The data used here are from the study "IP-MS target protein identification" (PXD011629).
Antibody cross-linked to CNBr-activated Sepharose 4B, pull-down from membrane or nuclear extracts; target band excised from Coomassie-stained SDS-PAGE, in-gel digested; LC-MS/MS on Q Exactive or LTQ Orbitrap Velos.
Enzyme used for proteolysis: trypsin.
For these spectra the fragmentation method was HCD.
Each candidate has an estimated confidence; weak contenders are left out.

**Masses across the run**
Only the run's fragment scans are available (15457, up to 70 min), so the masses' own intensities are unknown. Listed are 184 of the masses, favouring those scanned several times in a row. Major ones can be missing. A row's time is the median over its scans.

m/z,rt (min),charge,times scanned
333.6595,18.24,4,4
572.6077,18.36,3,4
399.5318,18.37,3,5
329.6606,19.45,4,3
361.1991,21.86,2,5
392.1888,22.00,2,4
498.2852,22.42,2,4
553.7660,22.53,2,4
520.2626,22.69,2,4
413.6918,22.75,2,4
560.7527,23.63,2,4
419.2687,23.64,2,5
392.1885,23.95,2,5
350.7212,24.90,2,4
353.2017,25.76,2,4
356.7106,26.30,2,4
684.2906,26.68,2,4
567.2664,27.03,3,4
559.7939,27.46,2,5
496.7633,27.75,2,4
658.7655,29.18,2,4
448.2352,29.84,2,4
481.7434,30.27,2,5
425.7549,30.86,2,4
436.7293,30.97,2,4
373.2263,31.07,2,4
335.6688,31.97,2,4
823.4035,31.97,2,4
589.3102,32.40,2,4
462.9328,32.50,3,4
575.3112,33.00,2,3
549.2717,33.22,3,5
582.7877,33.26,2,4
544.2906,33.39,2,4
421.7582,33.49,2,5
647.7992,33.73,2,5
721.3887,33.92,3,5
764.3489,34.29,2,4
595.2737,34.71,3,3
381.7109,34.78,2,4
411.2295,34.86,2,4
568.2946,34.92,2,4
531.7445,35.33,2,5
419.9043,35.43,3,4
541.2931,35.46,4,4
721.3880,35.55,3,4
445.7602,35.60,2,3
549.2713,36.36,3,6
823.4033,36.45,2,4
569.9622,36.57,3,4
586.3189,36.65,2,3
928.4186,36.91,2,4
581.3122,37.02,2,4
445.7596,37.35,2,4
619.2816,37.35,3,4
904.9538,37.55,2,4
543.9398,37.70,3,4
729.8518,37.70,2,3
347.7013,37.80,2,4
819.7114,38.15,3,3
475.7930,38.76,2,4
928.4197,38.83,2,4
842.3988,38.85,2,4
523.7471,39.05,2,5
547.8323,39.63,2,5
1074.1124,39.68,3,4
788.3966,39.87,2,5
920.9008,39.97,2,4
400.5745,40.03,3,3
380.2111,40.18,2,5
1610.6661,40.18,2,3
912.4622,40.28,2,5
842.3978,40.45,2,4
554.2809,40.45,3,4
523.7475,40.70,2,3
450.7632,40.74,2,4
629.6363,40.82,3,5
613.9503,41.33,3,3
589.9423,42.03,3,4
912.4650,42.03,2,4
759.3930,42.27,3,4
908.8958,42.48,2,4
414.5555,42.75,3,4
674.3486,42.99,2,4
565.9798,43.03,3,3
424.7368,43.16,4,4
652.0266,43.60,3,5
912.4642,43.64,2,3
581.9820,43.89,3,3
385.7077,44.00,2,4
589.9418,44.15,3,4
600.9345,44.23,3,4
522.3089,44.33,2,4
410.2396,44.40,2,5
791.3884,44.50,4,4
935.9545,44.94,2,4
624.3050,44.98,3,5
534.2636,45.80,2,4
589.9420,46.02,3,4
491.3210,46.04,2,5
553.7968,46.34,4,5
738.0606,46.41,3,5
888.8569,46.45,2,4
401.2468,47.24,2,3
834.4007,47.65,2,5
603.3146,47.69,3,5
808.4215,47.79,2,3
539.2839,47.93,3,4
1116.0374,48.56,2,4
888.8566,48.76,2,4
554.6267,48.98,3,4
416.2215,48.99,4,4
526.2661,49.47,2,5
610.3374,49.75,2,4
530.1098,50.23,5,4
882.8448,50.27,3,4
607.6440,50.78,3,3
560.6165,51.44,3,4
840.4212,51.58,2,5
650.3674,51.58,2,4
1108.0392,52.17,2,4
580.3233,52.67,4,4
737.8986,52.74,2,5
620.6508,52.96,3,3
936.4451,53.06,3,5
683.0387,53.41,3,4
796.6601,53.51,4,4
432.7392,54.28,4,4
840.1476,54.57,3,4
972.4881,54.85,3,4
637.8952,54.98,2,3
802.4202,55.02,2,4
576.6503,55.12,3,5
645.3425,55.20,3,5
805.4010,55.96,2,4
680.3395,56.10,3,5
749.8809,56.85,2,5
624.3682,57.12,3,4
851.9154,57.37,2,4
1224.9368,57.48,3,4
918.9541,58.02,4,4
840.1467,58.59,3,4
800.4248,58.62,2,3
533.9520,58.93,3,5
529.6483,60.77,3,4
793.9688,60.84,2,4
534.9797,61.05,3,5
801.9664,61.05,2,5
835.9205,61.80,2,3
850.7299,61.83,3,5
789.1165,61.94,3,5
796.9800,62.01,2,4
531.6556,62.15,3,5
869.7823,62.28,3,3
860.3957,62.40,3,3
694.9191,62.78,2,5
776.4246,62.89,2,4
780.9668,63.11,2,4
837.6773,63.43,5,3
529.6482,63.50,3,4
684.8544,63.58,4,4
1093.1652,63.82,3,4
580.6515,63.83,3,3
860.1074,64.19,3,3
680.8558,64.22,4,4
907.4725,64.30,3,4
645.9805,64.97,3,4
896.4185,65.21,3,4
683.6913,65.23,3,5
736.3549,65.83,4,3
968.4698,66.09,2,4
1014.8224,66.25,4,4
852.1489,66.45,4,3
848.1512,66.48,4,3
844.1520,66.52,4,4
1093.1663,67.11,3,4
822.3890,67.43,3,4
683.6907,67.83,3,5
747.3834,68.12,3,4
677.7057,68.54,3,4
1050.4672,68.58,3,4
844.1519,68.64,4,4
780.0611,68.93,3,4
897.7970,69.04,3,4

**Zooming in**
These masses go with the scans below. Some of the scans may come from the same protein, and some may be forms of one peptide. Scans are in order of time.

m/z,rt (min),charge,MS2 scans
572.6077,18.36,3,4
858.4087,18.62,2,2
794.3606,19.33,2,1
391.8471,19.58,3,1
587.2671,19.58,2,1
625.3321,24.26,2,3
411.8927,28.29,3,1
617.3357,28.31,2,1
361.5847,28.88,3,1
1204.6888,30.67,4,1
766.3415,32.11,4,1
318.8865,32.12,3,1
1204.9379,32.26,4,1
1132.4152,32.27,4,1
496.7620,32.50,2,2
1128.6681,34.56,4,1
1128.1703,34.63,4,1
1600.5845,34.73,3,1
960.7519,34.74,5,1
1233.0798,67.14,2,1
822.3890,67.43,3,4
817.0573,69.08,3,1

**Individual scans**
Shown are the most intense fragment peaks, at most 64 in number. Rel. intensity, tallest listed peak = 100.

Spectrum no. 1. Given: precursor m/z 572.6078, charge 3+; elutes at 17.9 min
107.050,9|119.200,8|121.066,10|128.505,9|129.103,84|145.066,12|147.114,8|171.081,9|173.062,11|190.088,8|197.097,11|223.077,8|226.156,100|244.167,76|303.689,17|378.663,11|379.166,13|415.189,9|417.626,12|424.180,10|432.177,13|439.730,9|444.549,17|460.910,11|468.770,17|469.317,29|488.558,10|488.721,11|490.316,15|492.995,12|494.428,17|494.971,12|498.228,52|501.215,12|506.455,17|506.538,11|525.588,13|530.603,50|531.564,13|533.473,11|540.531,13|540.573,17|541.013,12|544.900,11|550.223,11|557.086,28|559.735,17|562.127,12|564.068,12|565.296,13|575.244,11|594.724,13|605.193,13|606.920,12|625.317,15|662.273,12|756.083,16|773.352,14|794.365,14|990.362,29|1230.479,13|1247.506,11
Sequence: KEERDDETDEPKPK
P(correct): 90%
Protein: Cell division cycle and apoptosis regulator protein 1 (CCAR1, Q8IX12, Homo sapiens)
Annotation:
107.050,9 = unknown|119.200,8 = unknown|121.066,10 = b2-NH3 2+|128.505,9 = unknown|129.103,84 = y1-H2O|145.066,12 = unknown|147.114,8 = y1|171.081,9 = unknown|173.062,11 = unknown|190.088,8 = unknown|197.097,11 = unknown|223.077,8 = unknown|226.156,100 = y2-H2O|244.167,76 = y2|303.689,17 = unknown|378.663,11 = b6-NH3 2+|379.166,13 = unknown|415.189,9 = unknown|417.626,12 = unknown|424.180,10 = unknown|432.177,13 = unknown|439.730,9 = unknown|444.549,17 = unknown|460.910,11 = unknown|468.770,17 = unknown|469.317,29 = y4|488.558,10 = unknown|488.721,11 = unknown|490.316,15 = unknown|492.995,12 = unknown|494.428,17 = unknown|494.971,12 = unknown|498.228,52 = unknown|501.215,12 = unknown|506.455,17 = unknown|506.538,11 = unknown|525.588,13 = unknown|530.603,50 = unknown|531.564,13 = unknown|533.473,11 = unknown|540.531,13 = unknown|540.573,17 = unknown|541.013,12 = unknown|544.900,11 = unknown|550.223,11 = unknown|557.086,28 = unknown|559.735,17 = b9 2+|562.127,12 = unknown|564.068,12 = unknown|565.296,13 = unknown|575.244,11 = unknown|594.724,13 = unknown|605.193,13 = unknown|606.920,12 = unknown|625.317,15 = unknown|662.273,12 = unknown|756.083,16 = unknown|773.352,14 = b6|794.365,14 = y13 2+|990.362,29 = unknown|1230.479,13 = b10-NH3|1247.506,11 = b10

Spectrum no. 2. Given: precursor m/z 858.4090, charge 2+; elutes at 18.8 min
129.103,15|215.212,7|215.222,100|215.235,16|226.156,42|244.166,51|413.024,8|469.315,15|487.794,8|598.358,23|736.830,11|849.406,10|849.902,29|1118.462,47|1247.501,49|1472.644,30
The same neutral mass as scan 1, in a different charge state. Recurring here: that scan's b10, y2 and y4.
Sequence: KEERDDETDEPKPK
P(correct): 60%
Protein: Cell division cycle and apoptosis regulator protein 1 (CCAR1, Q8IX12, Homo sapiens), if the peptide is right
Annotation:
129.103,15 = y1-H2O|215.212,7 = unknown|215.222,100 = unknown|215.235,16 = unknown|226.156,42 = y2-H2O|244.166,51 = y2|413.024,8 = unknown|469.315,15 = y4|487.794,8 = unknown|598.358,23 = y5|736.830,11 = b12 2+|849.406,10 = prec-H2O 2+|849.902,29 = prec-NH3 2+|1118.462,47 = b9|1247.501,49 = b10|1472.644,30 = b12

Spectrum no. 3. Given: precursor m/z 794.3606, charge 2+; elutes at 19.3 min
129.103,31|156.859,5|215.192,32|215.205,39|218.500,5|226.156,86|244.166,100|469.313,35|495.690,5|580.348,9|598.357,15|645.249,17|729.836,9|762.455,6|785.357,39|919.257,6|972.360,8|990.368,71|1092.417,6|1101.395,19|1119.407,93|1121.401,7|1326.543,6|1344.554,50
Relative to scan 1, this peptide measures about 128.09 Da lighter. The peaks in common include that scan's y2 and y4. Shifted by that mass, divided by the ion's charge: that scan's b6 to 645.249 (b5 here), b9 2+ to 495.690 (b8 2+ here), b10 to 1119.407 (b9 here).
Sequence: EERDDETDEPKPK
P(correct): 90%
Protein: Cell division cycle and apoptosis regulator protein 1 (CCAR1, Q8IX12, Homo sapiens)
Annotation:
129.103,31 = y1-H2O|156.859,5 = unknown|215.192,32 = unknown|215.205,39 = unknown|218.500,5 = unknown|226.156,86 = y2-H2O|244.166,100 = y2|469.313,35 = y4|495.690,5 = b8 2+|580.348,9 = y5-H2O|598.357,15 = y5|645.249,17 = b5|729.836,9 = y12 2+|762.455,6 = unknown|785.357,39 = prec-H2O 2+|919.257,6 = unknown|972.360,8 = b8-H2O|990.368,71 = b8|1092.417,6 = unknown|1101.395,19 = b9-H2O|1119.407,93 = b9|1121.401,7 = unknown|1326.543,6 = b11-H2O|1344.554,50 = b11

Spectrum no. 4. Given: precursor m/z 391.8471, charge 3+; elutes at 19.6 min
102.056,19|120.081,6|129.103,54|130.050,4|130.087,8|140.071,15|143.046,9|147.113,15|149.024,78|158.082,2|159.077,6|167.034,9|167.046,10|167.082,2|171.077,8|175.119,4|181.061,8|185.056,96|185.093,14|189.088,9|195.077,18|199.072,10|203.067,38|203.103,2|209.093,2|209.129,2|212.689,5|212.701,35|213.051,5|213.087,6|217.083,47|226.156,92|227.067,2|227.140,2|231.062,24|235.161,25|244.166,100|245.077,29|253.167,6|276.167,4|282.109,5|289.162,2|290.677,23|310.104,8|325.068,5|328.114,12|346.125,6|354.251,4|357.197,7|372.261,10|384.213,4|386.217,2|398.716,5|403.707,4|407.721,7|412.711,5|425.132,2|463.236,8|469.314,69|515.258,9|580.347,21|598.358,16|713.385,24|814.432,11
Compared with scan 3, the neutral mass is about 414.19 Da lighter. Recurring here: scan 3's y2, y4 and y5. Moved by the same mass: that scan's b5 to 231.062 (b2 here).
Sequence: DDETDEPKPK
P(correct): 99%
Protein: Cell division cycle and apoptosis regulator protein 1 (CCAR1, Q8IX12, Homo sapiens)
Annotation:
102.056,19 = immonium E|120.081,6 = unknown|129.103,54 = y1-H2O|130.050,4 = unknown|130.087,8 = y1-NH3|140.071,15 = unknown|143.046,9 = unknown|147.113,15 = y1|149.024,78 = unknown|158.082,2 = unknown|159.077,6 = unknown|167.034,9 = unknown|167.046,10 = unknown|167.082,2 = unknown|171.077,8 = unknown|175.119,4 = unknown|181.061,8 = unknown|185.056,96 = unknown|185.093,14 = unknown|189.088,9 = unknown|195.077,18 = unknown|199.072,10 = unknown|203.067,38 = a2|203.103,2 = unknown|209.093,2 = unknown|209.129,2 = unknown|212.689,5 = unknown|212.701,35 = unknown|213.051,5 = b2-H2O|213.087,6 = unknown|217.083,47 = unknown|226.156,92 = y2-H2O|227.067,2 = unknown|227.140,2 = y2-NH3|231.062,24 = b2|235.161,25 = y4 2+|244.166,100 = y2|245.077,29 = unknown|253.167,6 = unknown|276.167,4 = unknown|282.109,5 = unknown|289.162,2 = unknown|290.677,23 = y5-H2O 2+|310.104,8 = unknown|325.068,5 = unknown|328.114,12 = internal-DET-H2O|346.125,6 = internal-DET|354.251,4 = y3-H2O|357.197,7 = y6 2+|372.261,10 = y3|384.213,4 = unknown|386.217,2 = unknown|398.716,5 = y7-H2O 2+|403.707,4 = unknown|407.721,7 = y7 2+|412.711,5 = unknown|425.132,2 = unknown|463.236,8 = y8-H2O 2+|469.314,69 = y4|515.258,9 = unknown|580.347,21 = y5-H2O|598.358,16 = y5|713.385,24 = y6|814.432,11 = y7

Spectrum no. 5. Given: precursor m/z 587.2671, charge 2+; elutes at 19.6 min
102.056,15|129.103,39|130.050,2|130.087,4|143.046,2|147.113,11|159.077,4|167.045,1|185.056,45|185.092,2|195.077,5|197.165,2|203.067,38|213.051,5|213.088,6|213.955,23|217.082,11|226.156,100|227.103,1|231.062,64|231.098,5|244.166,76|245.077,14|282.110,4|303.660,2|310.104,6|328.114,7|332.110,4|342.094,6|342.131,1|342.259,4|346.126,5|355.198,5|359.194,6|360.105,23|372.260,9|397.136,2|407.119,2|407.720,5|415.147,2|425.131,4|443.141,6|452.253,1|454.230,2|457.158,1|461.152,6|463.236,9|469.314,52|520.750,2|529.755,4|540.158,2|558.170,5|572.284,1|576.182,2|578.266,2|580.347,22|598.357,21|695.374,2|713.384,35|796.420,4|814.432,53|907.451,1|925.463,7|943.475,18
Same neutral mass as scan 4, at another charge and at about the same time. Shared peaks include scan 4's y1, y2, y3, y4, y5, y6, y7 and y7 2+.
Sequence: DDETDEPKPK
P(correct): 99%
Protein: Cell division cycle and apoptosis regulator protein 1 (CCAR1, Q8IX12, Homo sapiens)
Annotation:
102.056,15 = immonium E|129.103,39 = y1-H2O|130.050,2 = unknown|130.087,4 = y1-NH3|143.046,2 = unknown|147.113,11 = y1|159.077,4 = unknown|167.045,1 = unknown|185.056,45 = unknown|185.092,2 = unknown|195.077,5 = unknown|197.165,2 = unknown|203.067,38 = a2|213.051,5 = b2-H2O|213.088,6 = internal-ET-H2O|213.955,23 = unknown|217.082,11 = internal-TD|226.156,100 = y2-H2O|227.103,1 = internal-EP|231.062,64 = b2|231.098,5 = internal-ET|244.166,76 = y2|245.077,14 = internal-DE|282.110,4 = unknown|303.660,2 = unknown|310.104,6 = unknown|328.114,7 = internal-DET-H2O|332.110,4 = a3|342.094,6 = b3-H2O|342.131,1 = internal-DEP|342.259,4 = unknown|346.126,5 = internal-DET|355.198,5 = internal-EPK|359.194,6 = unknown|360.105,23 = b3|372.260,9 = y3|397.136,2 = unknown|407.119,2 = unknown|407.720,5 = y7 2+|415.147,2 = unknown|425.131,4 = unknown|443.141,6 = b4-H2O|452.253,1 = internal-EPKP|454.230,2 = unknown|457.158,1 = unknown|461.152,6 = b4|463.236,9 = y8-H2O 2+|469.314,52 = y4|520.750,2 = y9-H2O 2+|529.755,4 = y9 2+|540.158,2 = unknown|558.170,5 = b5-H2O|572.284,1 = unknown|576.182,2 = b5|578.266,2 = prec-H2O 2+|580.347,22 = y5-H2O|598.357,21 = y5|695.374,2 = y6-H2O|713.384,35 = y6|796.420,4 = y7-H2O|814.432,53 = y7|907.451,1 = unknown|925.463,7 = y8-H2O|943.475,18 = y8

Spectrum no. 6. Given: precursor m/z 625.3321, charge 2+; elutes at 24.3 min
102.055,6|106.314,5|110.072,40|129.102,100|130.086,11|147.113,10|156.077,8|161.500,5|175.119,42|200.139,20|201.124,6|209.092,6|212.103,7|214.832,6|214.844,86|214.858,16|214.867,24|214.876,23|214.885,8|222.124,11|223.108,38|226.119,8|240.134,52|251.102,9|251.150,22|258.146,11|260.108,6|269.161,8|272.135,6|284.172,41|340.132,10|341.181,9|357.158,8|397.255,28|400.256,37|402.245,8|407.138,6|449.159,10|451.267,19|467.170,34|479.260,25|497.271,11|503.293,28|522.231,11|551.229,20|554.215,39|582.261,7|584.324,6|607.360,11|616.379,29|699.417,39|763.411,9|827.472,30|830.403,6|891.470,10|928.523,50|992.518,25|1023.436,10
Sequence: EKTQM[Oxidation]ITINR
P(correct): 99%
Protein: Cell division cycle and apoptosis regulator protein 1 (CCAR1, Q8IX12, Homo sapiens)
Annotation:
102.055,6 = a1|106.314,5 = unknown|110.072,40 = unknown|129.102,100 = unknown|130.086,11 = unknown|147.113,10 = unknown|156.077,8 = unknown|161.500,5 = unknown|175.119,42 = y1|200.139,20 = unknown|201.124,6 = unknown|209.092,6 = unknown|212.103,7 = unknown|214.832,6 = unknown|214.844,86 = unknown|214.858,16 = unknown|214.867,24 = unknown|214.876,23 = unknown|214.885,8 = unknown|222.124,11 = unknown|223.108,38 = unknown|226.119,8 = unknown|240.134,52 = b2-H2O|251.102,9 = unknown|251.150,22 = unknown|258.146,11 = b2|260.108,6 = unknown|269.161,8 = unknown|272.135,6 = y2-NH3|284.172,41 = unknown|340.132,10 = unknown|341.181,9 = b3-H2O|357.158,8 = unknown|397.255,28 = unknown|400.256,37 = unknown|402.245,8 = y3|407.138,6 = unknown|449.159,10 = unknown|451.267,19 = unknown|467.170,34 = unknown|479.260,25 = unknown|497.271,11 = unknown|503.293,28 = y4|522.231,11 = unknown|551.229,20 = unknown|554.215,39 = unknown|582.261,7 = unknown|584.324,6 = unknown|607.360,11 = unknown|616.379,29 = y5|699.417,39 = y6-CH4SO|763.411,9 = y6|827.472,30 = y7-CH4SO|830.403,6 = b7-H2O|891.470,10 = y7|928.523,50 = y8-CH4SO|992.518,25 = y8|1023.436,10 = unknown

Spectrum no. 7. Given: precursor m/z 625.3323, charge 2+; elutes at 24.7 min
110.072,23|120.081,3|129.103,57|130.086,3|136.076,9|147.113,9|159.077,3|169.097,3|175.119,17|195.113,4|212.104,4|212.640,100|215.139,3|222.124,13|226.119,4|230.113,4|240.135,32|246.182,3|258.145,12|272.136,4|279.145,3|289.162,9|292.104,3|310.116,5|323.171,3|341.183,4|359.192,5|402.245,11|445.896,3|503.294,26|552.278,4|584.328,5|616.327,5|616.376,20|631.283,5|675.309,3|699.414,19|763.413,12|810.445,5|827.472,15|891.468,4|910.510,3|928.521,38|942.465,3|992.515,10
Same precursor as scan 6 and at about the same time. Shared peaks include scan 6's b2, y1, y3, y4, y5, y6, y7 and y8.
Sequence: EKTQM[Oxidation]ITINR
P(correct): 99%
Protein: Cell division cycle and apoptosis regulator protein 1 (CCAR1, Q8IX12, Homo sapiens)
Annotation:
110.072,23 = unknown|120.081,3 = unknown|129.103,57 = unknown|130.086,3 = unknown|136.076,9 = unknown|147.113,9 = unknown|159.077,3 = unknown|169.097,3 = unknown|175.119,17 = y1|195.113,4 = unknown|212.104,4 = unknown|212.640,100 = unknown|215.139,3 = unknown|222.124,13 = unknown|226.119,4 = unknown|230.113,4 = unknown|240.135,32 = b2-H2O|246.182,3 = unknown|258.145,12 = b2|272.136,4 = y2-NH3|279.145,3 = unknown|289.162,9 = y2|292.104,3 = unknown|310.116,5 = unknown|323.171,3 = unknown|341.183,4 = b3-H2O|359.192,5 = b3|402.245,11 = y3|445.896,3 = unknown|503.294,26 = y4|552.278,4 = unknown|584.328,5 = unknown|616.327,5 = prec-H2O 2+|616.376,20 = y5|631.283,5 = unknown|675.309,3 = unknown|699.414,19 = y6-CH4SO|763.413,12 = y6|810.445,5 = unknown|827.472,15 = y7-CH4SO|891.468,4 = y7|910.510,3 = unknown|928.521,38 = y8-CH4SO|942.465,3 = unknown|992.515,10 = y8

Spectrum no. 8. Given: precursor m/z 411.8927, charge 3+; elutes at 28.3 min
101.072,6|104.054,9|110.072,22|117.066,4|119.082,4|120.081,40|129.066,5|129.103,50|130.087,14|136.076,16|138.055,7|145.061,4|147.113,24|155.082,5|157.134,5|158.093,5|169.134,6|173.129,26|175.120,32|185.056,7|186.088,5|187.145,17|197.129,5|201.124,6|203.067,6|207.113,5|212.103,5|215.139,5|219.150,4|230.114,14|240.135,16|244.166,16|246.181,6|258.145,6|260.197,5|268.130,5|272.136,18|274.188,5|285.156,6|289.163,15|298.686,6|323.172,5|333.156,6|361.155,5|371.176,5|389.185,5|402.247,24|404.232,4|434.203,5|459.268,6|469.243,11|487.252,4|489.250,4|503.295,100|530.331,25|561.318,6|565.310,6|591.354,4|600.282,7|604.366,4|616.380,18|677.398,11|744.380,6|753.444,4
Against scan 6, this peptide measures about 15.99 Da lighter. The peaks in common include that scan's b2, y1, y3, y4 and y5.
Sequence: EKTQMITINR
P(correct): 99%
Protein: Cell division cycle and apoptosis regulator protein 1 (CCAR1, Q8IX12, Homo sapiens)
Annotation:
101.072,6 = immonium Q|104.054,9 = immonium M|110.072,22 = unknown|117.066,4 = unknown|119.082,4 = unknown|120.081,40 = unknown|129.066,5 = unknown|129.103,50 = unknown|130.087,14 = unknown|136.076,16 = unknown|138.055,7 = unknown|145.061,4 = unknown|147.113,24 = unknown|155.082,5 = unknown|157.134,5 = unknown|158.093,5 = y1-NH3|169.134,6 = unknown|173.129,26 = unknown|175.120,32 = y1|185.056,7 = unknown|186.088,5 = unknown|187.145,17 = unknown|197.129,5 = unknown|201.124,6 = unknown|203.067,6 = unknown|207.113,5 = unknown|212.103,5 = unknown|215.139,5 = unknown|219.150,4 = unknown|230.114,14 = unknown|240.135,16 = b2-H2O|244.166,16 = unknown|246.181,6 = unknown|258.145,6 = b2|260.197,5 = unknown|268.130,5 = unknown|272.136,18 = y2-NH3|274.188,5 = unknown|285.156,6 = unknown|289.163,15 = y2|298.686,6 = unknown|323.172,5 = unknown|333.156,6 = unknown|361.155,5 = internal-TQM|371.176,5 = unknown|389.185,5 = unknown|402.247,24 = y3|404.232,4 = unknown|434.203,5 = unknown|459.268,6 = internal-MITI|469.243,11 = b4-H2O|487.252,4 = b4|489.250,4 = internal-KTQM|503.295,100 = y4|530.331,25 = unknown|561.318,6 = unknown|565.310,6 = unknown|591.354,4 = unknown|600.282,7 = b5-H2O|604.366,4 = unknown|616.380,18 = y5|677.398,11 = unknown|744.380,6 = unknown|753.444,4 = unknown

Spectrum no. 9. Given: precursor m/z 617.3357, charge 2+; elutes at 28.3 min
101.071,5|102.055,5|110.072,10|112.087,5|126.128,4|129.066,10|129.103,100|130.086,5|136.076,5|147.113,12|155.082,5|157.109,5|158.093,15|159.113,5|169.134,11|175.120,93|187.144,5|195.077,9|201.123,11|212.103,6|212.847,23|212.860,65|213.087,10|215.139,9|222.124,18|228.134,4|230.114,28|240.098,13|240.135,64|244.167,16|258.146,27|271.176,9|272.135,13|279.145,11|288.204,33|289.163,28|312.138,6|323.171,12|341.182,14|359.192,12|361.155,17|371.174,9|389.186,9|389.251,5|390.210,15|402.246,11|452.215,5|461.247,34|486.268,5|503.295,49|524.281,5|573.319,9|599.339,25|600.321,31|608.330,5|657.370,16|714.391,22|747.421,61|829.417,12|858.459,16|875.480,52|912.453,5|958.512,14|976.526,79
The same neutral mass as scan 8, at another charge and at about the same time. Recurring here: scan 8's b2, y1, y2, y3 and y4.
Sequence: EKTQMITINR
P(correct): 99%
Protein: Cell division cycle and apoptosis regulator protein 1 (CCAR1, Q8IX12, Homo sapiens)
Annotation:
101.071,5 = immonium Q|102.055,5 = a1|110.072,10 = unknown|112.087,5 = immonium R-NH3|126.128,4 = unknown|129.066,10 = unknown|129.103,100 = unknown|130.086,5 = unknown|136.076,5 = unknown|147.113,12 = unknown|155.082,5 = unknown|157.109,5 = y1-H2O|158.093,15 = y1-NH3|159.113,5 = unknown|169.134,11 = unknown|175.120,93 = y1|187.144,5 = internal-IT-CO|195.077,9 = unknown|201.123,11 = unknown|212.103,6 = internal-TQ-H2O|212.847,23 = unknown|212.860,65 = unknown|213.087,10 = unknown|215.139,9 = internal-IT|222.124,18 = unknown|228.134,4 = internal-IN|230.114,28 = internal-TQ|240.098,13 = unknown|240.135,64 = b2-H2O|244.167,16 = unknown|258.146,27 = b2|271.176,9 = unknown|272.135,13 = y2-NH3|279.145,11 = unknown|288.204,33 = unknown|289.163,28 = y2|312.138,6 = unknown|323.171,12 = unknown|341.182,14 = b3-H2O|359.192,12 = b3|361.155,17 = internal-TQM|371.174,9 = unknown|389.186,9 = unknown|389.251,5 = unknown|390.210,15 = unknown|402.246,11 = y3|452.215,5 = unknown|461.247,34 = unknown|486.268,5 = y4-NH3|503.295,49 = y4|524.281,5 = unknown|573.319,9 = unknown|599.339,25 = unknown|600.321,31 = unknown|608.330,5 = prec-H2O 2+|657.370,16 = unknown|714.391,22 = unknown|747.421,61 = y6|829.417,12 = unknown|858.459,16 = y7-NH3|875.480,52 = y7|912.453,5 = unknown|958.512,14 = y8-H2O|976.526,79 = y8

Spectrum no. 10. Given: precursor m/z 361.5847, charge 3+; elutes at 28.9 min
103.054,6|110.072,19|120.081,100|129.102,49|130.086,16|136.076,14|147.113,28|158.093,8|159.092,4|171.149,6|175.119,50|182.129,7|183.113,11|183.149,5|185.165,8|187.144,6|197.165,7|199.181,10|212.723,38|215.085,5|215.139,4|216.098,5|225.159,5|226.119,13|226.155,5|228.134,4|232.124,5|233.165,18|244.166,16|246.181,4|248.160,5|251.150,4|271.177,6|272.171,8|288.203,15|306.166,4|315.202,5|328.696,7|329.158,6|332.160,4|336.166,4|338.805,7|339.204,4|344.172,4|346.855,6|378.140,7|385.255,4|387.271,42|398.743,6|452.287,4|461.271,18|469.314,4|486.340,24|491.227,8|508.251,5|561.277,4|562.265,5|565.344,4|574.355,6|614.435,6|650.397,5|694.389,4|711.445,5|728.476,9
Sequence: KLLNKVVLR
P(correct): 99%
Protein: Cell division cycle and apoptosis regulator protein 1 (CCAR1, Q8IX12, Homo sapiens)
Annotation:
103.054,6 = unknown|110.072,19 = unknown|120.081,100 = unknown|129.102,49 = unknown|130.086,16 = unknown|136.076,14 = unknown|147.113,28 = unknown|158.093,8 = y1-NH3|159.092,4 = unknown|171.149,6 = unknown|175.119,50 = y1|182.129,7 = unknown|183.113,11 = unknown|183.149,5 = unknown|185.165,8 = unknown|187.144,6 = unknown|197.165,7 = unknown|199.181,10 = unknown|212.723,38 = unknown|215.085,5 = unknown|215.139,4 = unknown|216.098,5 = unknown|225.159,5 = b2-NH3|226.119,13 = unknown|226.155,5 = b4-H2O 2+|228.134,4 = unknown|232.124,5 = unknown|233.165,18 = unknown|244.166,16 = unknown|246.181,4 = unknown|248.160,5 = unknown|251.150,4 = unknown|271.177,6 = y2-NH3|272.171,8 = unknown|288.203,15 = y2|306.166,4 = unknown|315.202,5 = unknown|328.696,7 = unknown|329.158,6 = unknown|332.160,4 = unknown|336.166,4 = unknown|338.805,7 = unknown|339.204,4 = unknown|344.172,4 = unknown|346.855,6 = unknown|378.140,7 = unknown|385.255,4 = unknown|387.271,42 = y3|398.743,6 = unknown|452.287,4 = b4-NH3|461.271,18 = unknown|469.314,4 = b4|486.340,24 = y4|491.227,8 = unknown|508.251,5 = unknown|561.277,4 = unknown|562.265,5 = unknown|565.344,4 = unknown|574.355,6 = unknown|614.435,6 = y5|650.397,5 = unknown|694.389,4 = unknown|711.445,5 = y6-NH3|728.476,9 = y6

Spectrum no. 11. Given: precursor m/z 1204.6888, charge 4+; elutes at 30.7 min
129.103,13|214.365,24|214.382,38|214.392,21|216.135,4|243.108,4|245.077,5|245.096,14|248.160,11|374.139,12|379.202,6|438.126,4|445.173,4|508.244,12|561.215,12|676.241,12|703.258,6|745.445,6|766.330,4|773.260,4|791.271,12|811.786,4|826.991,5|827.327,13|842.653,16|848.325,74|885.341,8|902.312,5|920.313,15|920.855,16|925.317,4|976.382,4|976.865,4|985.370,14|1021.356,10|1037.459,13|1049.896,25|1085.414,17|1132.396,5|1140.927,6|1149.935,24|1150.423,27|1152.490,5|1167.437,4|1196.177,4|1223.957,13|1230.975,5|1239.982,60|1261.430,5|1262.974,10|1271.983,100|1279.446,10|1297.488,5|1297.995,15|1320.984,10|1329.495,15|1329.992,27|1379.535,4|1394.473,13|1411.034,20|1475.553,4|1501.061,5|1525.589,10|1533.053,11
Sequence: DDSKDDDETEEDNNQDEYDPM[Oxidation]EAEEAEDEEDDRDEEEMTK as its M+1 isotope
P(correct): 95%
Protein: Cell division cycle and apoptosis regulator protein 1 (CCAR1, Q8IX12, Homo sapiens)
Annotation:
129.103,13 = y1-H2O|214.365,24 = unknown|214.382,38 = unknown|214.392,21 = unknown|216.135,4 = internal-SK|243.108,4 = internal-NQ|245.077,5 = internal-DE|245.096,14 = internal-PM[Oxidation]|248.160,11 = y2|374.139,12 = internal-PM[Oxidation]E|379.202,6 = y3|438.126,4 = unknown|445.173,4 = internal-PM[Oxidation]EA|508.244,12 = y4|561.215,12 = b5|676.241,12 = b6|703.258,6 = internal-PM[Oxidation]EAEE|745.445,6 = unknown|766.330,4 = y6|773.260,4 = b7-H2O|791.271,12 = b7|811.786,4 = b14 2+|826.991,5 = unknown|827.327,13 = unknown|842.653,16 = unknown|848.325,74 = y21 3+|885.341,8 = y14 2+|902.312,5 = b8-H2O|920.313,15 = b8|920.855,16 = y15 2+|925.317,4 = unknown|976.382,4 = y16-H2O 2+|976.865,4 = y16-NH3 2+|985.370,14 = y16 2+|1021.356,10 = b9|1037.459,13 = y8|1049.896,25 = y17 2+|1085.414,17 = y18 2+|1132.396,5 = b10-H2O|1140.927,6 = y19-H2O 2+|1149.935,24 = y19 2+|1150.423,27 = unknown|1152.490,5 = y9|1167.437,4 = unknown|1196.177,4 = unknown|1223.957,13 = unknown|1230.975,5 = unknown|1239.982,60 = y21-CH4SO 2+|1261.430,5 = b11-H2O|1262.974,10 = y21-H2O 2+|1271.983,100 = y21 2+|1279.446,10 = b11|1297.488,5 = unknown|1297.995,15 = unknown|1320.984,10 = y22-NH3 2+|1329.495,15 = y22 2+|1329.992,27 = y22 2+ 13C|1379.535,4 = y11-NH3|1394.473,13 = b12|1411.034,20 = y23 2+|1475.553,4 = y24 2+|1501.061,5 = y25-CH4SO 2+|1525.589,10 = y12|1533.053,11 = y25 2+

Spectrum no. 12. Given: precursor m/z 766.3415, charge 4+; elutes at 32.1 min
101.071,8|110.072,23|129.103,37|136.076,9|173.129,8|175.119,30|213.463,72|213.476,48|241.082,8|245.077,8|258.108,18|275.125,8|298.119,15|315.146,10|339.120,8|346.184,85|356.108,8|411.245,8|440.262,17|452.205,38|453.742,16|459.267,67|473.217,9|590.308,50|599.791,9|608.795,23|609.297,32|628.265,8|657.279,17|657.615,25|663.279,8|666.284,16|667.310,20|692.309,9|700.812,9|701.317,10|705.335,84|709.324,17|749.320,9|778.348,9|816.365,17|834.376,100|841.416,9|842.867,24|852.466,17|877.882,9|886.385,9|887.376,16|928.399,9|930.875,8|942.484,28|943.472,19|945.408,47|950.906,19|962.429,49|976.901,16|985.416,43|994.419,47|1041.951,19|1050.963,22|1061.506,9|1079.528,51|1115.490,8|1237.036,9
Sequence: KLTDTS[Formyl]KDEENHEESESLQEDMLGNR
P(correct): 45%
Next best: KLT[Formyl]DTSKDEENHEESESLQEDMLGNR (prob. 15%); KLTDT[Formyl]SKDEENHEESESLQEDMLGNR (prob. 15%)
Too few site-determining ions to place the modification firmly.
Protein: Cell division cycle and apoptosis regulator protein 1 (CCAR1, Q8IX12, Homo sapiens)
Annotation (top candidate):
101.071,8 = immonium Q|110.072,23 = immonium H|129.103,37 = unknown|136.076,9 = unknown|173.129,8 = unknown|175.119,30 = y1|213.463,72 = unknown|213.476,48 = unknown|241.082,8 = unknown|245.077,8 = internal-DE|258.108,18 = internal-QE|275.125,8 = unknown|298.119,15 = unknown|315.146,10 = unknown|339.120,8 = unknown|346.184,85 = y3|356.108,8 = unknown|411.245,8 = unknown|440.262,17 = unknown|452.205,38 = unknown|453.742,16 = unknown|459.267,67 = y4|473.217,9 = unknown|590.308,50 = y5|599.791,9 = unknown|608.795,23 = unknown|609.297,32 = unknown|628.265,8 = unknown|657.279,17 = unknown|657.615,25 = unknown|663.279,8 = b17 3+|666.284,16 = unknown|667.310,20 = unknown|692.309,9 = unknown|700.812,9 = unknown|701.317,10 = unknown|705.335,84 = y6|709.324,17 = unknown|749.320,9 = unknown|778.348,9 = b13 2+|816.365,17 = y7-H2O|834.376,100 = y7|841.416,9 = unknown|842.867,24 = b14 2+|852.466,17 = unknown|877.882,9 = unknown|886.385,9 = b15 2+|887.376,16 = unknown|928.399,9 = unknown|930.875,8 = unknown|942.484,28 = unknown|943.472,19 = unknown|945.408,47 = y8-NH3|950.906,19 = b16 2+|962.429,49 = y8|976.901,16 = unknown|985.416,43 = b17-H2O 2+|994.419,47 = b17 2+|1041.951,19 = b18-H2O 2+|1050.963,22 = b18 2+|1061.506,9 = unknown|1079.528,51 = unknown|1115.490,8 = unknown|1237.036,9 = b21 2+

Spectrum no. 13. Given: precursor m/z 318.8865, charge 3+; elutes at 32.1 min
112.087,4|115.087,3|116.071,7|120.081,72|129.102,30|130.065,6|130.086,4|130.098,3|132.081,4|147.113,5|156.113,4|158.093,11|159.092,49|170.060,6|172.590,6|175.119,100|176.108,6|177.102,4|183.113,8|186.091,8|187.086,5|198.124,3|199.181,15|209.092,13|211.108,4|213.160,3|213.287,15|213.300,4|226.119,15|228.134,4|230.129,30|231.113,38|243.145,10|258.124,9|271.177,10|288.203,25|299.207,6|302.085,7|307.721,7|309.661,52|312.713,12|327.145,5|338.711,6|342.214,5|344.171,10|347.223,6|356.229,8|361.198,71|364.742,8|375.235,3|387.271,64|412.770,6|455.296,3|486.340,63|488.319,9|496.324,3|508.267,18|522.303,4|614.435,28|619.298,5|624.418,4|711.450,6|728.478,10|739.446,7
Against scan 10, this peptide measures about 128.09 Da lighter. Recurring here: scan 10's y1, y2, y3, y4, y5 and y6.
Sequence: LLNKVVLR
P(correct): 99%
Protein: Cell division cycle and apoptosis regulator protein 1 (CCAR1, Q8IX12, Homo sapiens)
Annotation:
112.087,4 = immonium R-NH3|115.087,3 = unknown|116.071,7 = unknown|120.081,72 = unknown|129.102,30 = unknown|130.065,6 = unknown|130.086,4 = unknown|130.098,3 = unknown|132.081,4 = unknown|147.113,5 = unknown|156.113,4 = unknown|158.093,11 = y1-NH3|159.092,49 = unknown|170.060,6 = unknown|172.590,6 = unknown|175.119,100 = y1|176.108,6 = unknown|177.102,4 = unknown|183.113,8 = unknown|186.091,8 = unknown|187.086,5 = unknown|198.124,3 = unknown|199.181,15 = a2|209.092,13 = unknown|211.108,4 = unknown|213.160,3 = unknown|213.287,15 = unknown|213.300,4 = unknown|226.119,15 = unknown|228.134,4 = unknown|230.129,30 = unknown|231.113,38 = unknown|243.145,10 = unknown|258.124,9 = unknown|271.177,10 = y2-NH3|288.203,25 = y2|299.207,6 = y5-NH3 2+|302.085,7 = unknown|307.721,7 = y5 2+|309.661,52 = unknown|312.713,12 = unknown|327.145,5 = unknown|338.711,6 = unknown|342.214,5 = internal-NKV|344.171,10 = unknown|347.223,6 = unknown|356.229,8 = y6-NH3 2+|361.198,71 = unknown|364.742,8 = y6 2+|375.235,3 = unknown|387.271,64 = y3|412.770,6 = y7-NH3 2+|455.296,3 = internal-LNKV|486.340,63 = y4|488.319,9 = unknown|496.324,3 = unknown|508.267,18 = unknown|522.303,4 = unknown|614.435,28 = y5|619.298,5 = unknown|624.418,4 = unknown|711.450,6 = y6-NH3|728.478,10 = y6|739.446,7 = unknown

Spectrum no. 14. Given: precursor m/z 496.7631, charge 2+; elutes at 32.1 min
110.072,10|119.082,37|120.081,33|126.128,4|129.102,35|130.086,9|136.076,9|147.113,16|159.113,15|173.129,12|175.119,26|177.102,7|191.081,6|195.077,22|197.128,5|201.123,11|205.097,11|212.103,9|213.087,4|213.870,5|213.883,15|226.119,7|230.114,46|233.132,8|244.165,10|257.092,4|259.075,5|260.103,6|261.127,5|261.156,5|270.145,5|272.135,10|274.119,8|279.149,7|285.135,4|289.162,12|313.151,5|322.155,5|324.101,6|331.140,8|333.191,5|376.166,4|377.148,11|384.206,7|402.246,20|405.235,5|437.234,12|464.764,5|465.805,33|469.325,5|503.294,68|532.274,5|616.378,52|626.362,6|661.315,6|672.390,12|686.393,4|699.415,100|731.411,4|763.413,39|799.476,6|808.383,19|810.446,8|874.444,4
Against scan 6, this peptide measures about 257.14 Da lighter. The peaks in common include that scan's y1, y3, y4, y5 and y6.
Sequence: TQM[Oxidation]ITINR
P(correct): 99%
Protein: Cell division cycle and apoptosis regulator protein 1 (CCAR1, Q8IX12, Homo sapiens)
Annotation:
110.072,10 = unknown|119.082,37 = unknown|120.081,33 = unknown|126.128,4 = unknown|129.102,35 = unknown|130.086,9 = unknown|136.076,9 = unknown|147.113,16 = unknown|159.113,15 = unknown|173.129,12 = unknown|175.119,26 = y1|177.102,7 = unknown|191.081,6 = unknown|195.077,22 = unknown|197.128,5 = unknown|201.123,11 = unknown|205.097,11 = unknown|212.103,9 = b2-H2O|213.087,4 = b2-NH3|213.870,5 = unknown|213.883,15 = unknown|226.119,7 = unknown|230.114,46 = b2|233.132,8 = unknown|244.165,10 = unknown|257.092,4 = unknown|259.075,5 = unknown|260.103,6 = unknown|261.127,5 = unknown|261.156,5 = unknown|270.145,5 = unknown|272.135,10 = y2-NH3|274.119,8 = unknown|279.149,7 = unknown|285.135,4 = unknown|289.162,12 = y2|313.151,5 = b3-CH4SO|322.155,5 = unknown|324.101,6 = unknown|331.140,8 = unknown|333.191,5 = unknown|376.166,4 = unknown|377.148,11 = b3|384.206,7 = unknown|402.246,20 = y3|405.235,5 = unknown|437.234,12 = y7-H2O 2+|464.764,5 = prec-CH4SO 2+|465.805,33 = unknown|469.325,5 = unknown|503.294,68 = y4|532.274,5 = unknown|616.378,52 = y5|626.362,6 = unknown|661.315,6 = unknown|672.390,12 = unknown|686.393,4 = unknown|699.415,100 = y6-CH4SO|731.411,4 = unknown|763.413,39 = y6|799.476,6 = unknown|808.383,19 = unknown|810.446,8 = unknown|874.444,4 = y7-NH3

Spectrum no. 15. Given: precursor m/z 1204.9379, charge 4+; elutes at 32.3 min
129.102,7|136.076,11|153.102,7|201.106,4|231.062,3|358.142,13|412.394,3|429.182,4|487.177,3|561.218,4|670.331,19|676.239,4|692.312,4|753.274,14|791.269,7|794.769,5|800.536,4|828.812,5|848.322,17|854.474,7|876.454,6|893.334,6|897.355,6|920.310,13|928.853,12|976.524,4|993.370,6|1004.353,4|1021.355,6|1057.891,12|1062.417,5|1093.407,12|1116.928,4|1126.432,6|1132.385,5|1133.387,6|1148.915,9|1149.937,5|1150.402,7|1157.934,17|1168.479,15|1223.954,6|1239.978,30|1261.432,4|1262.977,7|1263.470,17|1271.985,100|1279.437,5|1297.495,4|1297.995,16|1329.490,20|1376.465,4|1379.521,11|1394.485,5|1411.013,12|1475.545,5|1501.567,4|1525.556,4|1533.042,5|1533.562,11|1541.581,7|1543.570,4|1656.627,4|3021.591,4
Sequence: DDSKDDDETEEDNNQDEYDPMEAEEAEDEEDDRDEEEM[Oxidation]TK as its M+2 isotope
P(correct): 90%
Protein: Cell division cycle and apoptosis regulator protein 1 (CCAR1, Q8IX12, Homo sapiens)
Annotation:
129.102,7 = y1-H2O|136.076,11 = immonium Y|153.102,7 = unknown|201.106,4 = unknown|231.062,3 = b2|358.142,13 = internal-PME|412.394,3 = unknown|429.182,4 = internal-PMEA|487.177,3 = internal-NQDE|561.218,4 = b5|670.331,19 = unknown|676.239,4 = b6|692.312,4 = unknown|753.274,14 = unknown|791.269,7 = b7|794.769,5 = unknown|800.536,4 = unknown|828.812,5 = y13 2+|848.322,17 = y21 3+|854.474,7 = unknown|876.454,6 = unknown|893.334,6 = y14 2+|897.355,6 = y7|920.310,13 = b8|928.853,12 = y15 2+|976.524,4 = unknown|993.370,6 = y16 2+|1004.353,4 = unknown|1021.355,6 = b9|1057.891,12 = y17 2+|1062.417,5 = unknown|1093.407,12 = y18 2+|1116.928,4 = unknown|1126.432,6 = unknown|1132.385,5 = b10-H2O|1133.387,6 = b10-NH3|1148.915,9 = y19-H2O 2+|1149.937,5 = unknown|1150.402,7 = b10|1157.934,17 = y19 2+|1168.479,15 = y9|1223.954,6 = unknown|1239.978,30 = y21-CH4SO 2+|1261.432,4 = b11-H2O|1262.977,7 = y21-H2O 2+|1263.470,17 = y21-NH3 2+|1271.985,100 = y21 2+|1279.437,5 = b11|1297.495,4 = y22-CH4SO 2+|1297.995,16 = y22-CH4SO 2+ 13C|1329.490,20 = y22 2+|1376.465,4 = b12-H2O|1379.521,11 = unknown|1394.485,5 = b12|1411.013,12 = y23 2+|1475.545,5 = y24 2+|1501.567,4 = unknown|1525.556,4 = unknown|1533.042,5 = y25 2+|1533.562,11 = unknown|1541.581,7 = y12|1543.570,4 = unknown|1656.627,4 = y13|3021.591,4 = unknown

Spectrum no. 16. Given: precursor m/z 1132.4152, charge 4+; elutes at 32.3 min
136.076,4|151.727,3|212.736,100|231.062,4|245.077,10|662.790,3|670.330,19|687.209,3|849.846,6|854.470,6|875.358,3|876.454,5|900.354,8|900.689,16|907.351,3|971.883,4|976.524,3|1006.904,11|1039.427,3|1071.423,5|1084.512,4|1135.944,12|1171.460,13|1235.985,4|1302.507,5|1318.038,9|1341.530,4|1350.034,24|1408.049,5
Sequence: DDDETEEDNNQDEYDPMEAEEAEDEEDDRDEEEM[Oxidation]TKR as its M+1 isotope
P(correct): 40%
Next best: DDDETEEDNN[Deamidated]QDEYDPMEAEEAEDEEDDRDEEEM[Oxidation]TKR (prob. 10%); DDDETEEDN[Deamidated]NQDEYDPMEAEEAEDEEDDRDEEEM[Oxidation]TKR (prob. 10%)
Deamidation and a 13C precursor both add about 1 Da.
Protein: Cell division cycle and apoptosis regulator protein 1 (CCAR1, Q8IX12, Homo sapiens), if the peptide is right
Annotation (top candidate):
136.076,4 = immonium Y|151.727,3 = unknown|212.736,100 = unknown|231.062,4 = b2|245.077,10 = unknown|662.790,3 = y10 2+|670.330,19 = unknown|687.209,3 = b6-H2O|849.846,6 = unknown|854.470,6 = unknown|875.358,3 = unknown|876.454,5 = unknown|900.354,8 = y22 3+|900.689,16 = y22 3+ 13C|907.351,3 = unknown|971.883,4 = unknown|976.524,3 = unknown|1006.904,11 = y16 2+|1039.427,3 = y17-CH4SO 2+|1071.423,5 = y17 2+|1084.512,4 = unknown|1135.944,12 = y18 2+|1171.460,13 = y19 2+|1235.985,4 = y20 2+|1302.507,5 = unknown|1318.038,9 = y22-CH4SO 2+|1341.530,4 = y22-NH3 2+|1350.034,24 = y22 2+|1408.049,5 = unknown

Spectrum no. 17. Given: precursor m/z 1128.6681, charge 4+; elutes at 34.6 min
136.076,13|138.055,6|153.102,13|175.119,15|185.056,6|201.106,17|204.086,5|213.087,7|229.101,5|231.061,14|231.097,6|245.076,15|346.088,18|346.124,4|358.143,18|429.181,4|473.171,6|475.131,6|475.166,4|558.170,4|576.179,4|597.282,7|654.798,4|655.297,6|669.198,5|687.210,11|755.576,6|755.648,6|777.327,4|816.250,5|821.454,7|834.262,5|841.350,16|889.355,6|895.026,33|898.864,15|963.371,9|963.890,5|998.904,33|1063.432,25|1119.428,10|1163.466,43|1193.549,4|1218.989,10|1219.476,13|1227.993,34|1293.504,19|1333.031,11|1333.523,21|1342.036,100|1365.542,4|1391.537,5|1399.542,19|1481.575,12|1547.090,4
Sequence: DDDETEEDNNQDEYDPMEAEEAEDEEDDRDEEEMTKR as its M+2 isotope
P(correct): 85%
Next best: DDDETEEDNN[Deamidated]QDEYDPMEAEEAEDEEDDRDEEEMTKR as its M+1 isotope (prob. 5%); DDDETEEDN[Deamidated]NQDEYDPMEAEEAEDEEDDRDEEEMTKR as its M+1 isotope (prob. 5%)
Deamidation and a 13C precursor both add about 1 Da.
Protein: Cell division cycle and apoptosis regulator protein 1 (CCAR1, Q8IX12, Homo sapiens)
Annotation (top candidate):
136.076,13 = immonium Y|138.055,6 = unknown|153.102,13 = unknown|175.119,15 = y1|185.056,6 = unknown|201.106,17 = internal-PM-CO|204.086,5 = unknown|213.087,7 = internal-DP|229.101,5 = internal-PM|231.061,14 = b2|231.097,6 = internal-ET|245.076,15 = internal-DE|346.088,18 = b3|346.124,4 = internal-DET|358.143,18 = internal-PME|429.181,4 = internal-PMEA|473.171,6 = internal-DPME|475.131,6 = b4|475.166,4 = internal-DETE|558.170,4 = b5-H2O|576.179,4 = b5|597.282,7 = y9 2+|654.798,4 = y10 2+|655.297,6 = y10 2+ 13C|669.198,5 = unknown|687.210,11 = b6-H2O|755.576,6 = unknown|755.648,6 = unknown|777.327,4 = unknown|816.250,5 = b7-H2O|821.454,7 = unknown|834.262,5 = b7|841.350,16 = y13 2+|889.355,6 = unknown|895.026,33 = y22 3+|898.864,15 = y14 2+|963.371,9 = unknown|963.890,5 = unknown|998.904,33 = y16 2+|1063.432,25 = y17 2+|1119.428,10 = y18-NH3 2+|1163.466,43 = y19 2+|1193.549,4 = y9|1218.989,10 = y20-H2O 2+|1219.476,13 = y20-NH3 2+|1227.993,34 = y20 2+|1293.504,19 = y21 2+|1333.031,11 = y22-H2O 2+|1333.523,21 = y22-NH3 2+|1342.036,100 = y22 2+|1365.542,4 = unknown|1391.537,5 = unknown|1399.542,19 = y23 2+|1481.575,12 = unknown|1547.090,4 = unknown

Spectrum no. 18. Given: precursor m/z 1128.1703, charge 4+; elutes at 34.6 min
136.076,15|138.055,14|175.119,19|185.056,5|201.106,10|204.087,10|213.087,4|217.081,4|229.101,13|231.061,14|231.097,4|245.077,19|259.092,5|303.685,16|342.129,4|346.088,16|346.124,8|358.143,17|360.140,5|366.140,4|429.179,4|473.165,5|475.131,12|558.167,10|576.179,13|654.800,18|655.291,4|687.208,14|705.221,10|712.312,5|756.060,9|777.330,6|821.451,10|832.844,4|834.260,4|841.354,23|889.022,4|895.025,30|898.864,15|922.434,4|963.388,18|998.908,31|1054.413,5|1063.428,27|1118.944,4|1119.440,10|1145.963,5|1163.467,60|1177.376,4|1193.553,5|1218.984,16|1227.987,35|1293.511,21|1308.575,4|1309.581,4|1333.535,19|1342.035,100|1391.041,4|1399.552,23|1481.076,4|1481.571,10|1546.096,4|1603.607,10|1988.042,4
Sequence: DDDETEEDNNQDEYDPMEAEEAEDEEDDRDEEEMTKR
P(correct): 99%
Protein: Cell division cycle and apoptosis regulator protein 1 (CCAR1, Q8IX12, Homo sapiens)
Annotation:
136.076,15 = immonium Y|138.055,14 = unknown|175.119,19 = y1|185.056,5 = unknown|201.106,10 = internal-PM-CO|204.087,10 = unknown|213.087,4 = internal-DP|217.081,4 = internal-DE-CO|229.101,13 = internal-PM|231.061,14 = b2|231.097,4 = internal-ET|245.077,19 = internal-DE|259.092,5 = internal-EE|303.685,16 = unknown|342.129,4 = internal-ETE-H2O|346.088,16 = b3|346.124,8 = internal-DET|358.143,17 = internal-PME|360.140,5 = internal-ETE|366.140,4 = unknown|429.179,4 = internal-PMEA|473.165,5 = internal-EDNN|475.131,12 = b4|558.167,10 = b5-H2O|576.179,13 = b5|654.800,18 = y10 2+|655.291,4 = unknown|687.208,14 = b6-H2O|705.221,10 = b6|712.312,5 = y11 2+|756.060,9 = unknown|777.330,6 = unknown|821.451,10 = unknown|832.844,4 = y13-NH3 2+|834.260,4 = b7|841.354,23 = y13 2+|889.022,4 = unknown|895.025,30 = y22 3+|898.864,15 = y14 2+|922.434,4 = y7|963.388,18 = y15 2+|998.908,31 = y16 2+|1054.413,5 = y17-H2O 2+|1063.428,27 = y17 2+|1118.944,4 = y18-H2O 2+|1119.440,10 = y18-NH3 2+|1145.963,5 = unknown|1163.467,60 = y19 2+|1177.376,4 = b10|1193.553,5 = y9|1218.984,16 = y20-H2O 2+|1227.987,35 = y20 2+|1293.511,21 = y21 2+|1308.575,4 = y10|1309.581,4 = y10 13C|1333.535,19 = y22-NH3 2+|1342.035,100 = y22 2+|1391.041,4 = y23-NH3 2+|1399.552,23 = y23 2+|1481.076,4 = y24 2+|1481.571,10 = y24 2+ 13C|1546.096,4 = unknown|1603.607,10 = unknown|1988.042,4 = unknown

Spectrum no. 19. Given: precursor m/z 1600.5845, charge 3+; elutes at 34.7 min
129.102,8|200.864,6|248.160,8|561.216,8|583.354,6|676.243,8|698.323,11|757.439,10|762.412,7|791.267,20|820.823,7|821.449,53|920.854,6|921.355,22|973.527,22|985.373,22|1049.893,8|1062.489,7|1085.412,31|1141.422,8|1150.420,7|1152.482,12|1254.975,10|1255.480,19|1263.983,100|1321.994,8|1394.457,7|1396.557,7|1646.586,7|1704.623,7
Sequence: DDSKDDDETEEDNNQDEYDPMEAEEAEDEEDDRDEEEMTK as its M+1 isotope
P(correct): 85%
Protein: Cell division cycle and apoptosis regulator protein 1 (CCAR1, Q8IX12, Homo sapiens)
Annotation:
129.102,8 = y1-H2O|200.864,6 = unknown|248.160,8 = y2|561.216,8 = b5|583.354,6 = unknown|676.243,8 = b6|698.323,11 = unknown|757.439,10 = unknown|762.412,7 = unknown|791.267,20 = b7|820.823,7 = y13 2+|821.449,53 = unknown|920.854,6 = y15 2+|921.355,22 = y15 2+ 13C|973.527,22 = unknown|985.373,22 = y16 2+|1049.893,8 = y17 2+|1062.489,7 = unknown|1085.412,31 = y18 2+|1141.422,8 = y19-NH3 2+|1150.420,7 = unknown|1152.482,12 = y9|1254.975,10 = y21-H2O 2+|1255.480,19 = y21-NH3 2+|1263.983,100 = y21 2+|1321.994,8 = unknown|1394.457,7 = b12|1396.557,7 = y11|1646.586,7 = unknown|1704.623,7 = unknown

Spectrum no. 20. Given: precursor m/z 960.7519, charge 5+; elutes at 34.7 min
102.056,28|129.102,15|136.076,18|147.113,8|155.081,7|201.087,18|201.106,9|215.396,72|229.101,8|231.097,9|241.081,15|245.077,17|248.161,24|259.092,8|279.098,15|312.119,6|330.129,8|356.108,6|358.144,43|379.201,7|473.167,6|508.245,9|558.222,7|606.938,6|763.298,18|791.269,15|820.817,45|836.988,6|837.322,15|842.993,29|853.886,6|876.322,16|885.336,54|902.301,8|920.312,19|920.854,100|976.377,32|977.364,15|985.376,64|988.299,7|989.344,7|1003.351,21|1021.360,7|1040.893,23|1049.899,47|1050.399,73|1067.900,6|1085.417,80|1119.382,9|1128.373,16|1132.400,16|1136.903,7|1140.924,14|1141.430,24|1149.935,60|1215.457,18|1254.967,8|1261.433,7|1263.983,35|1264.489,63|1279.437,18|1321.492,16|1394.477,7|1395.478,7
Sequence: DDSKDDDETEEDNNQDEYDPMEAEEAEDEEDDRDEEEMTK as its M+1 isotope
P(correct): 90%
Protein: Cell division cycle and apoptosis regulator protein 1 (CCAR1, Q8IX12, Homo sapiens)
Annotation:
102.056,28 = immonium E|129.102,15 = y1-H2O|136.076,18 = immonium Y|147.113,8 = y1|155.081,7 = unknown|201.087,18 = internal-EA|201.106,9 = internal-PM-CO|215.396,72 = unknown|229.101,8 = internal-PM|231.097,9 = internal-ET|241.081,15 = internal-EE-H2O|245.077,17 = internal-DE|248.161,24 = y2|259.092,8 = internal-EE|279.098,15 = internal-YD|312.119,6 = internal-EAE-H2O|330.129,8 = internal-EAE|356.108,6 = unknown|358.144,43 = internal-PME|379.201,7 = y3|473.167,6 = internal-DPME|508.245,9 = y4|558.222,7 = internal-PMEAE|606.938,6 = unknown|763.298,18 = y12 2+|791.269,15 = b7|820.817,45 = y13 2+|836.988,6 = unknown|837.322,15 = unknown|842.993,29 = y21 3+|853.886,6 = unknown|876.322,16 = unknown|885.336,54 = y14 2+|902.301,8 = b8-H2O|920.312,19 = b8|920.854,100 = y15 2+|976.377,32 = y16-H2O 2+|977.364,15 = unknown|985.376,64 = y16 2+|988.299,7 = unknown|989.344,7 = unknown|1003.351,21 = b9-H2O|1021.360,7 = b9|1040.893,23 = y17-H2O 2+|1049.899,47 = y17 2+|1050.399,73 = y17 2+ 13C|1067.900,6 = unknown|1085.417,80 = y18 2+|1119.382,9 = unknown|1128.373,16 = b19-NH3 2+|1132.400,16 = b10-H2O|1136.903,7 = unknown|1140.924,14 = y19-H2O 2+|1141.430,24 = y19-NH3 2+|1149.935,60 = y19 2+|1215.457,18 = y20 2+|1254.967,8 = unknown|1261.433,7 = b11-H2O|1263.983,35 = y21 2+|1264.489,63 = y21 2+ 13C|1279.437,18 = b11|1321.492,16 = y22 2+|1394.477,7 = b12|1395.478,7 = b12 13C

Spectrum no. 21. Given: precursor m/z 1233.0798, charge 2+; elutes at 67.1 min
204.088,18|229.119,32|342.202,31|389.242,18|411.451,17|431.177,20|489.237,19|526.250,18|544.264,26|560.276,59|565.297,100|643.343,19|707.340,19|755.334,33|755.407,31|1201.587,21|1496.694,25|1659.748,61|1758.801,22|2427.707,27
Sequence: DLLM[Oxidation]AFVYFDQSHC[Carbamidomethyl]GYLLEK
P(correct): 90%
Protein: Cell division cycle and apoptosis regulator protein 1 (CCAR1, Q8IX12, Homo sapiens)
Annotation:
204.088,18 = unknown|229.119,32 = b2|342.202,31 = b3|389.242,18 = y3|411.451,17 = unknown|431.177,20 = unknown|489.237,19 = b4|526.250,18 = unknown|544.264,26 = unknown|560.276,59 = b5|565.297,100 = unknown|643.343,19 = b6-CH4SO|707.340,19 = b6|755.334,33 = unknown|755.407,31 = unknown|1201.587,21 = unknown|1496.694,25 = y12|1659.748,61 = y13|1758.801,22 = y14|2427.707,27 = unknown

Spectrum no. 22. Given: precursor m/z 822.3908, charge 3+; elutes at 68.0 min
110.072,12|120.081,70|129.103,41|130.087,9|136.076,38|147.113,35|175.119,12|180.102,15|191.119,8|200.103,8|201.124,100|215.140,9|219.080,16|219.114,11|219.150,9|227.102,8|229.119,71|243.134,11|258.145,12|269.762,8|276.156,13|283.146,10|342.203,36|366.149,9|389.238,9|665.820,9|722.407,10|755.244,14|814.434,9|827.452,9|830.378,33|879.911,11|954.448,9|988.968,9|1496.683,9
Same neutral mass as scan 21, in a different charge state. The peaks in common include scan 21's b2, b3, y3 and y12.
Sequence: DLLM[Oxidation]AFVYFDQSHC[Carbamidomethyl]GYLLEK
P(correct): 99%
Protein: Cell division cycle and apoptosis regulator protein 1 (CCAR1, Q8IX12, Homo sapiens)
Annotation:
110.072,12 = immonium H|120.081,70 = immonium F|129.103,41 = y1-H2O|130.087,9 = y1-NH3|136.076,38 = immonium Y|147.113,35 = y1|175.119,12 = unknown|180.102,15 = unknown|191.119,8 = internal-AF-CO|200.103,8 = unknown|201.124,100 = a2|215.140,9 = internal-LE-CO|219.080,16 = internal-M[Oxidation]A|219.114,11 = internal-AF|219.150,9 = unknown|227.102,8 = unknown|229.119,71 = b2|243.134,11 = internal-LE|258.145,12 = y2-H2O|269.762,8 = unknown|276.156,13 = y2|283.146,10 = unknown|342.203,36 = b3|366.149,9 = internal-M[Oxidation]AF|389.238,9 = y3|665.820,9 = unknown|722.407,10 = y6|755.244,14 = unknown|814.434,9 = unknown|827.452,9 = unknown|830.378,33 = y13 2+|879.911,11 = y14 2+|954.448,9 = unknown|988.968,9 = y16 2+|1496.683,9 = y12

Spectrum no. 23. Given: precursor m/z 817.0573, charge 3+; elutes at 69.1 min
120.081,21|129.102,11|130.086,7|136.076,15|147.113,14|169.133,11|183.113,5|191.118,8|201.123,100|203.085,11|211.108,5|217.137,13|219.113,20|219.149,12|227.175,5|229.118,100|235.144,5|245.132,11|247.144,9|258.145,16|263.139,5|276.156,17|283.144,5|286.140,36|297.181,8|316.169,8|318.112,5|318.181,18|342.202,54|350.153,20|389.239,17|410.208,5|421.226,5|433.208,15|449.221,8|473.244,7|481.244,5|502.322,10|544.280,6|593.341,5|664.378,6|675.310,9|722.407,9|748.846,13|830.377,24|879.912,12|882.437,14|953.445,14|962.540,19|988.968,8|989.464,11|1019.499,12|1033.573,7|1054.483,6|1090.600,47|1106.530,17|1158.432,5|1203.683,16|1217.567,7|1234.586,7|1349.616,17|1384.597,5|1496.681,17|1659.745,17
Against scan 21, this peptide measures about 15.99 Da lighter. The peaks in common include scan 21's b2, b3, y3, y12 and y13. Shifted by that mass: scan 21's b4 to 473.244, b5 to 544.280.
Sequence: DLLMAFVYFDQSHC[Carbamidomethyl]GYLLEK
P(correct): 99%
Protein: Cell division cycle and apoptosis regulator protein 1 (CCAR1, Q8IX12, Homo sapiens)
Annotation:
120.081,21 = immonium F|129.102,11 = y1-H2O|130.086,7 = y1-NH3|136.076,15 = immonium Y|147.113,14 = y1|169.133,11 = unknown|183.113,5 = unknown|191.118,8 = internal-AF-CO|201.123,100 = a2|203.085,11 = internal-MA|211.108,5 = b2-H2O|217.137,13 = internal-LM-CO|219.113,20 = internal-AF|219.149,12 = internal-FV-CO|227.175,5 = internal-LL|229.118,100 = b2|235.144,5 = internal-VY-CO|245.132,11 = internal-LM|247.144,9 = internal-FV|258.145,16 = y2-H2O|263.139,5 = internal-VY|276.156,17 = y2|283.144,5 = unknown|286.140,36 = unknown|297.181,8 = unknown|316.169,8 = internal-LMA|318.112,5 = unknown|318.181,18 = internal-AFV|342.202,54 = b3|350.153,20 = internal-MAF|389.239,17 = y3|410.208,5 = internal-FVY|421.226,5 = unknown|433.208,15 = y7-NH3 2+|449.221,8 = internal-MAFV|473.244,7 = b4|481.244,5 = internal-AFVY|502.322,10 = y4|544.280,6 = b5|593.341,5 = unknown|664.378,6 = unknown|675.310,9 = y11 2+|722.407,9 = y6|748.846,13 = y12 2+|830.377,24 = y13 2+|879.912,12 = y14 2+|882.437,14 = y7|953.445,14 = y15 2+|962.540,19 = unknown|988.968,8 = y16 2+|989.464,11 = y16 2+ 13C|1019.499,12 = y8|1033.573,7 = unknown|1054.483,6 = y17 2+|1090.600,47 = unknown|1106.530,17 = y9|1158.432,5 = unknown|1203.683,16 = unknown|1217.567,7 = y10-NH3|1234.586,7 = y10|1349.616,17 = y11|1384.597,5 = unknown|1496.681,17 = y12|1659.745,17 = y13

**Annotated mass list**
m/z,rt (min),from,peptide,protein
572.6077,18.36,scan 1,KEERDDETDEPKPK,CCAR1
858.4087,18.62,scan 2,KEERDDETDEPKPK (uncertain),"CCAR1, if the peptide is right"
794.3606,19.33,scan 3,EERDDETDEPKPK,CCAR1
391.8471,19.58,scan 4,DDETDEPKPK,CCAR1
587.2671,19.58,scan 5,DDETDEPKPK,CCAR1
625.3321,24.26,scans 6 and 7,EKTQM[Oxidation]ITINR,CCAR1
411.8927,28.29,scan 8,EKTQMITINR,CCAR1
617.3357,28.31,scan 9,EKTQMITINR,CCAR1
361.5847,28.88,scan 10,KLLNKVVLR,CCAR1
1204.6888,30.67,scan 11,DDSKDDDETEEDNNQDEYDPM[Oxidation]EAEEAEDEEDDRDEEEMTK as its M+1 isotope,CCAR1
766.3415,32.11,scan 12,KLTDTS[Formyl]KDEENHEESESLQEDMLGNR (site uncertain),CCAR1
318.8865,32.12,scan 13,LLNKVVLR,CCAR1
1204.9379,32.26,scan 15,DDSKDDDETEEDNNQDEYDPMEAEEAEDEEDDRDEEEM[Oxidation]TK as its M+2 isotope,CCAR1
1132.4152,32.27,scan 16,DDDETEEDNNQDEYDPMEAEEAEDEEDDRDEEEM[Oxidation]TKR as its M+1 isotope (only a guess),"CCAR1, if the peptide is right"
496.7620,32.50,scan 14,TQM[Oxidation]ITINR,CCAR1
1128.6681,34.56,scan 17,DDDETEEDNNQDEYDPMEAEEAEDEEDDRDEEEMTKR as its M+2 isotope,CCAR1
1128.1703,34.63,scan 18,DDDETEEDNNQDEYDPMEAEEAEDEEDDRDEEEMTKR,CCAR1
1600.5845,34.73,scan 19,DDSKDDDETEEDNNQDEYDPMEAEEAEDEEDDRDEEEMTK as its M+1 isotope,CCAR1
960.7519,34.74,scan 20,DDSKDDDETEEDNNQDEYDPMEAEEAEDEEDDRDEEEMTK as its M+1 isotope,CCAR1
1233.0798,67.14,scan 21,DLLM[Oxidation]AFVYFDQSHC[Carbamidomethyl]GYLLEK,CCAR1
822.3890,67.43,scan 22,DLLM[Oxidation]AFVYFDQSHC[Carbamidomethyl]GYLLEK,CCAR1
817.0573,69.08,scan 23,DLLMAFVYFDQSHC[Carbamidomethyl]GYLLEK,CCAR1

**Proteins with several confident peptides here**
- Scans 1, 3, 4, 5, 6, 7, 8, 9, 10, 11, 12, 13, 14, 15, 17, 18, 19, 20, 21, 22 and 23: 11 peptides of Cell division cycle and apoptosis regulator protein 1 (CCAR1, Q8IX12, Homo sapiens). These scans cover residues 815-828, 853-893, 914-943, 963-971 and 978-1003 of its 1150 residues. Scans 2 and 16 may belong here too.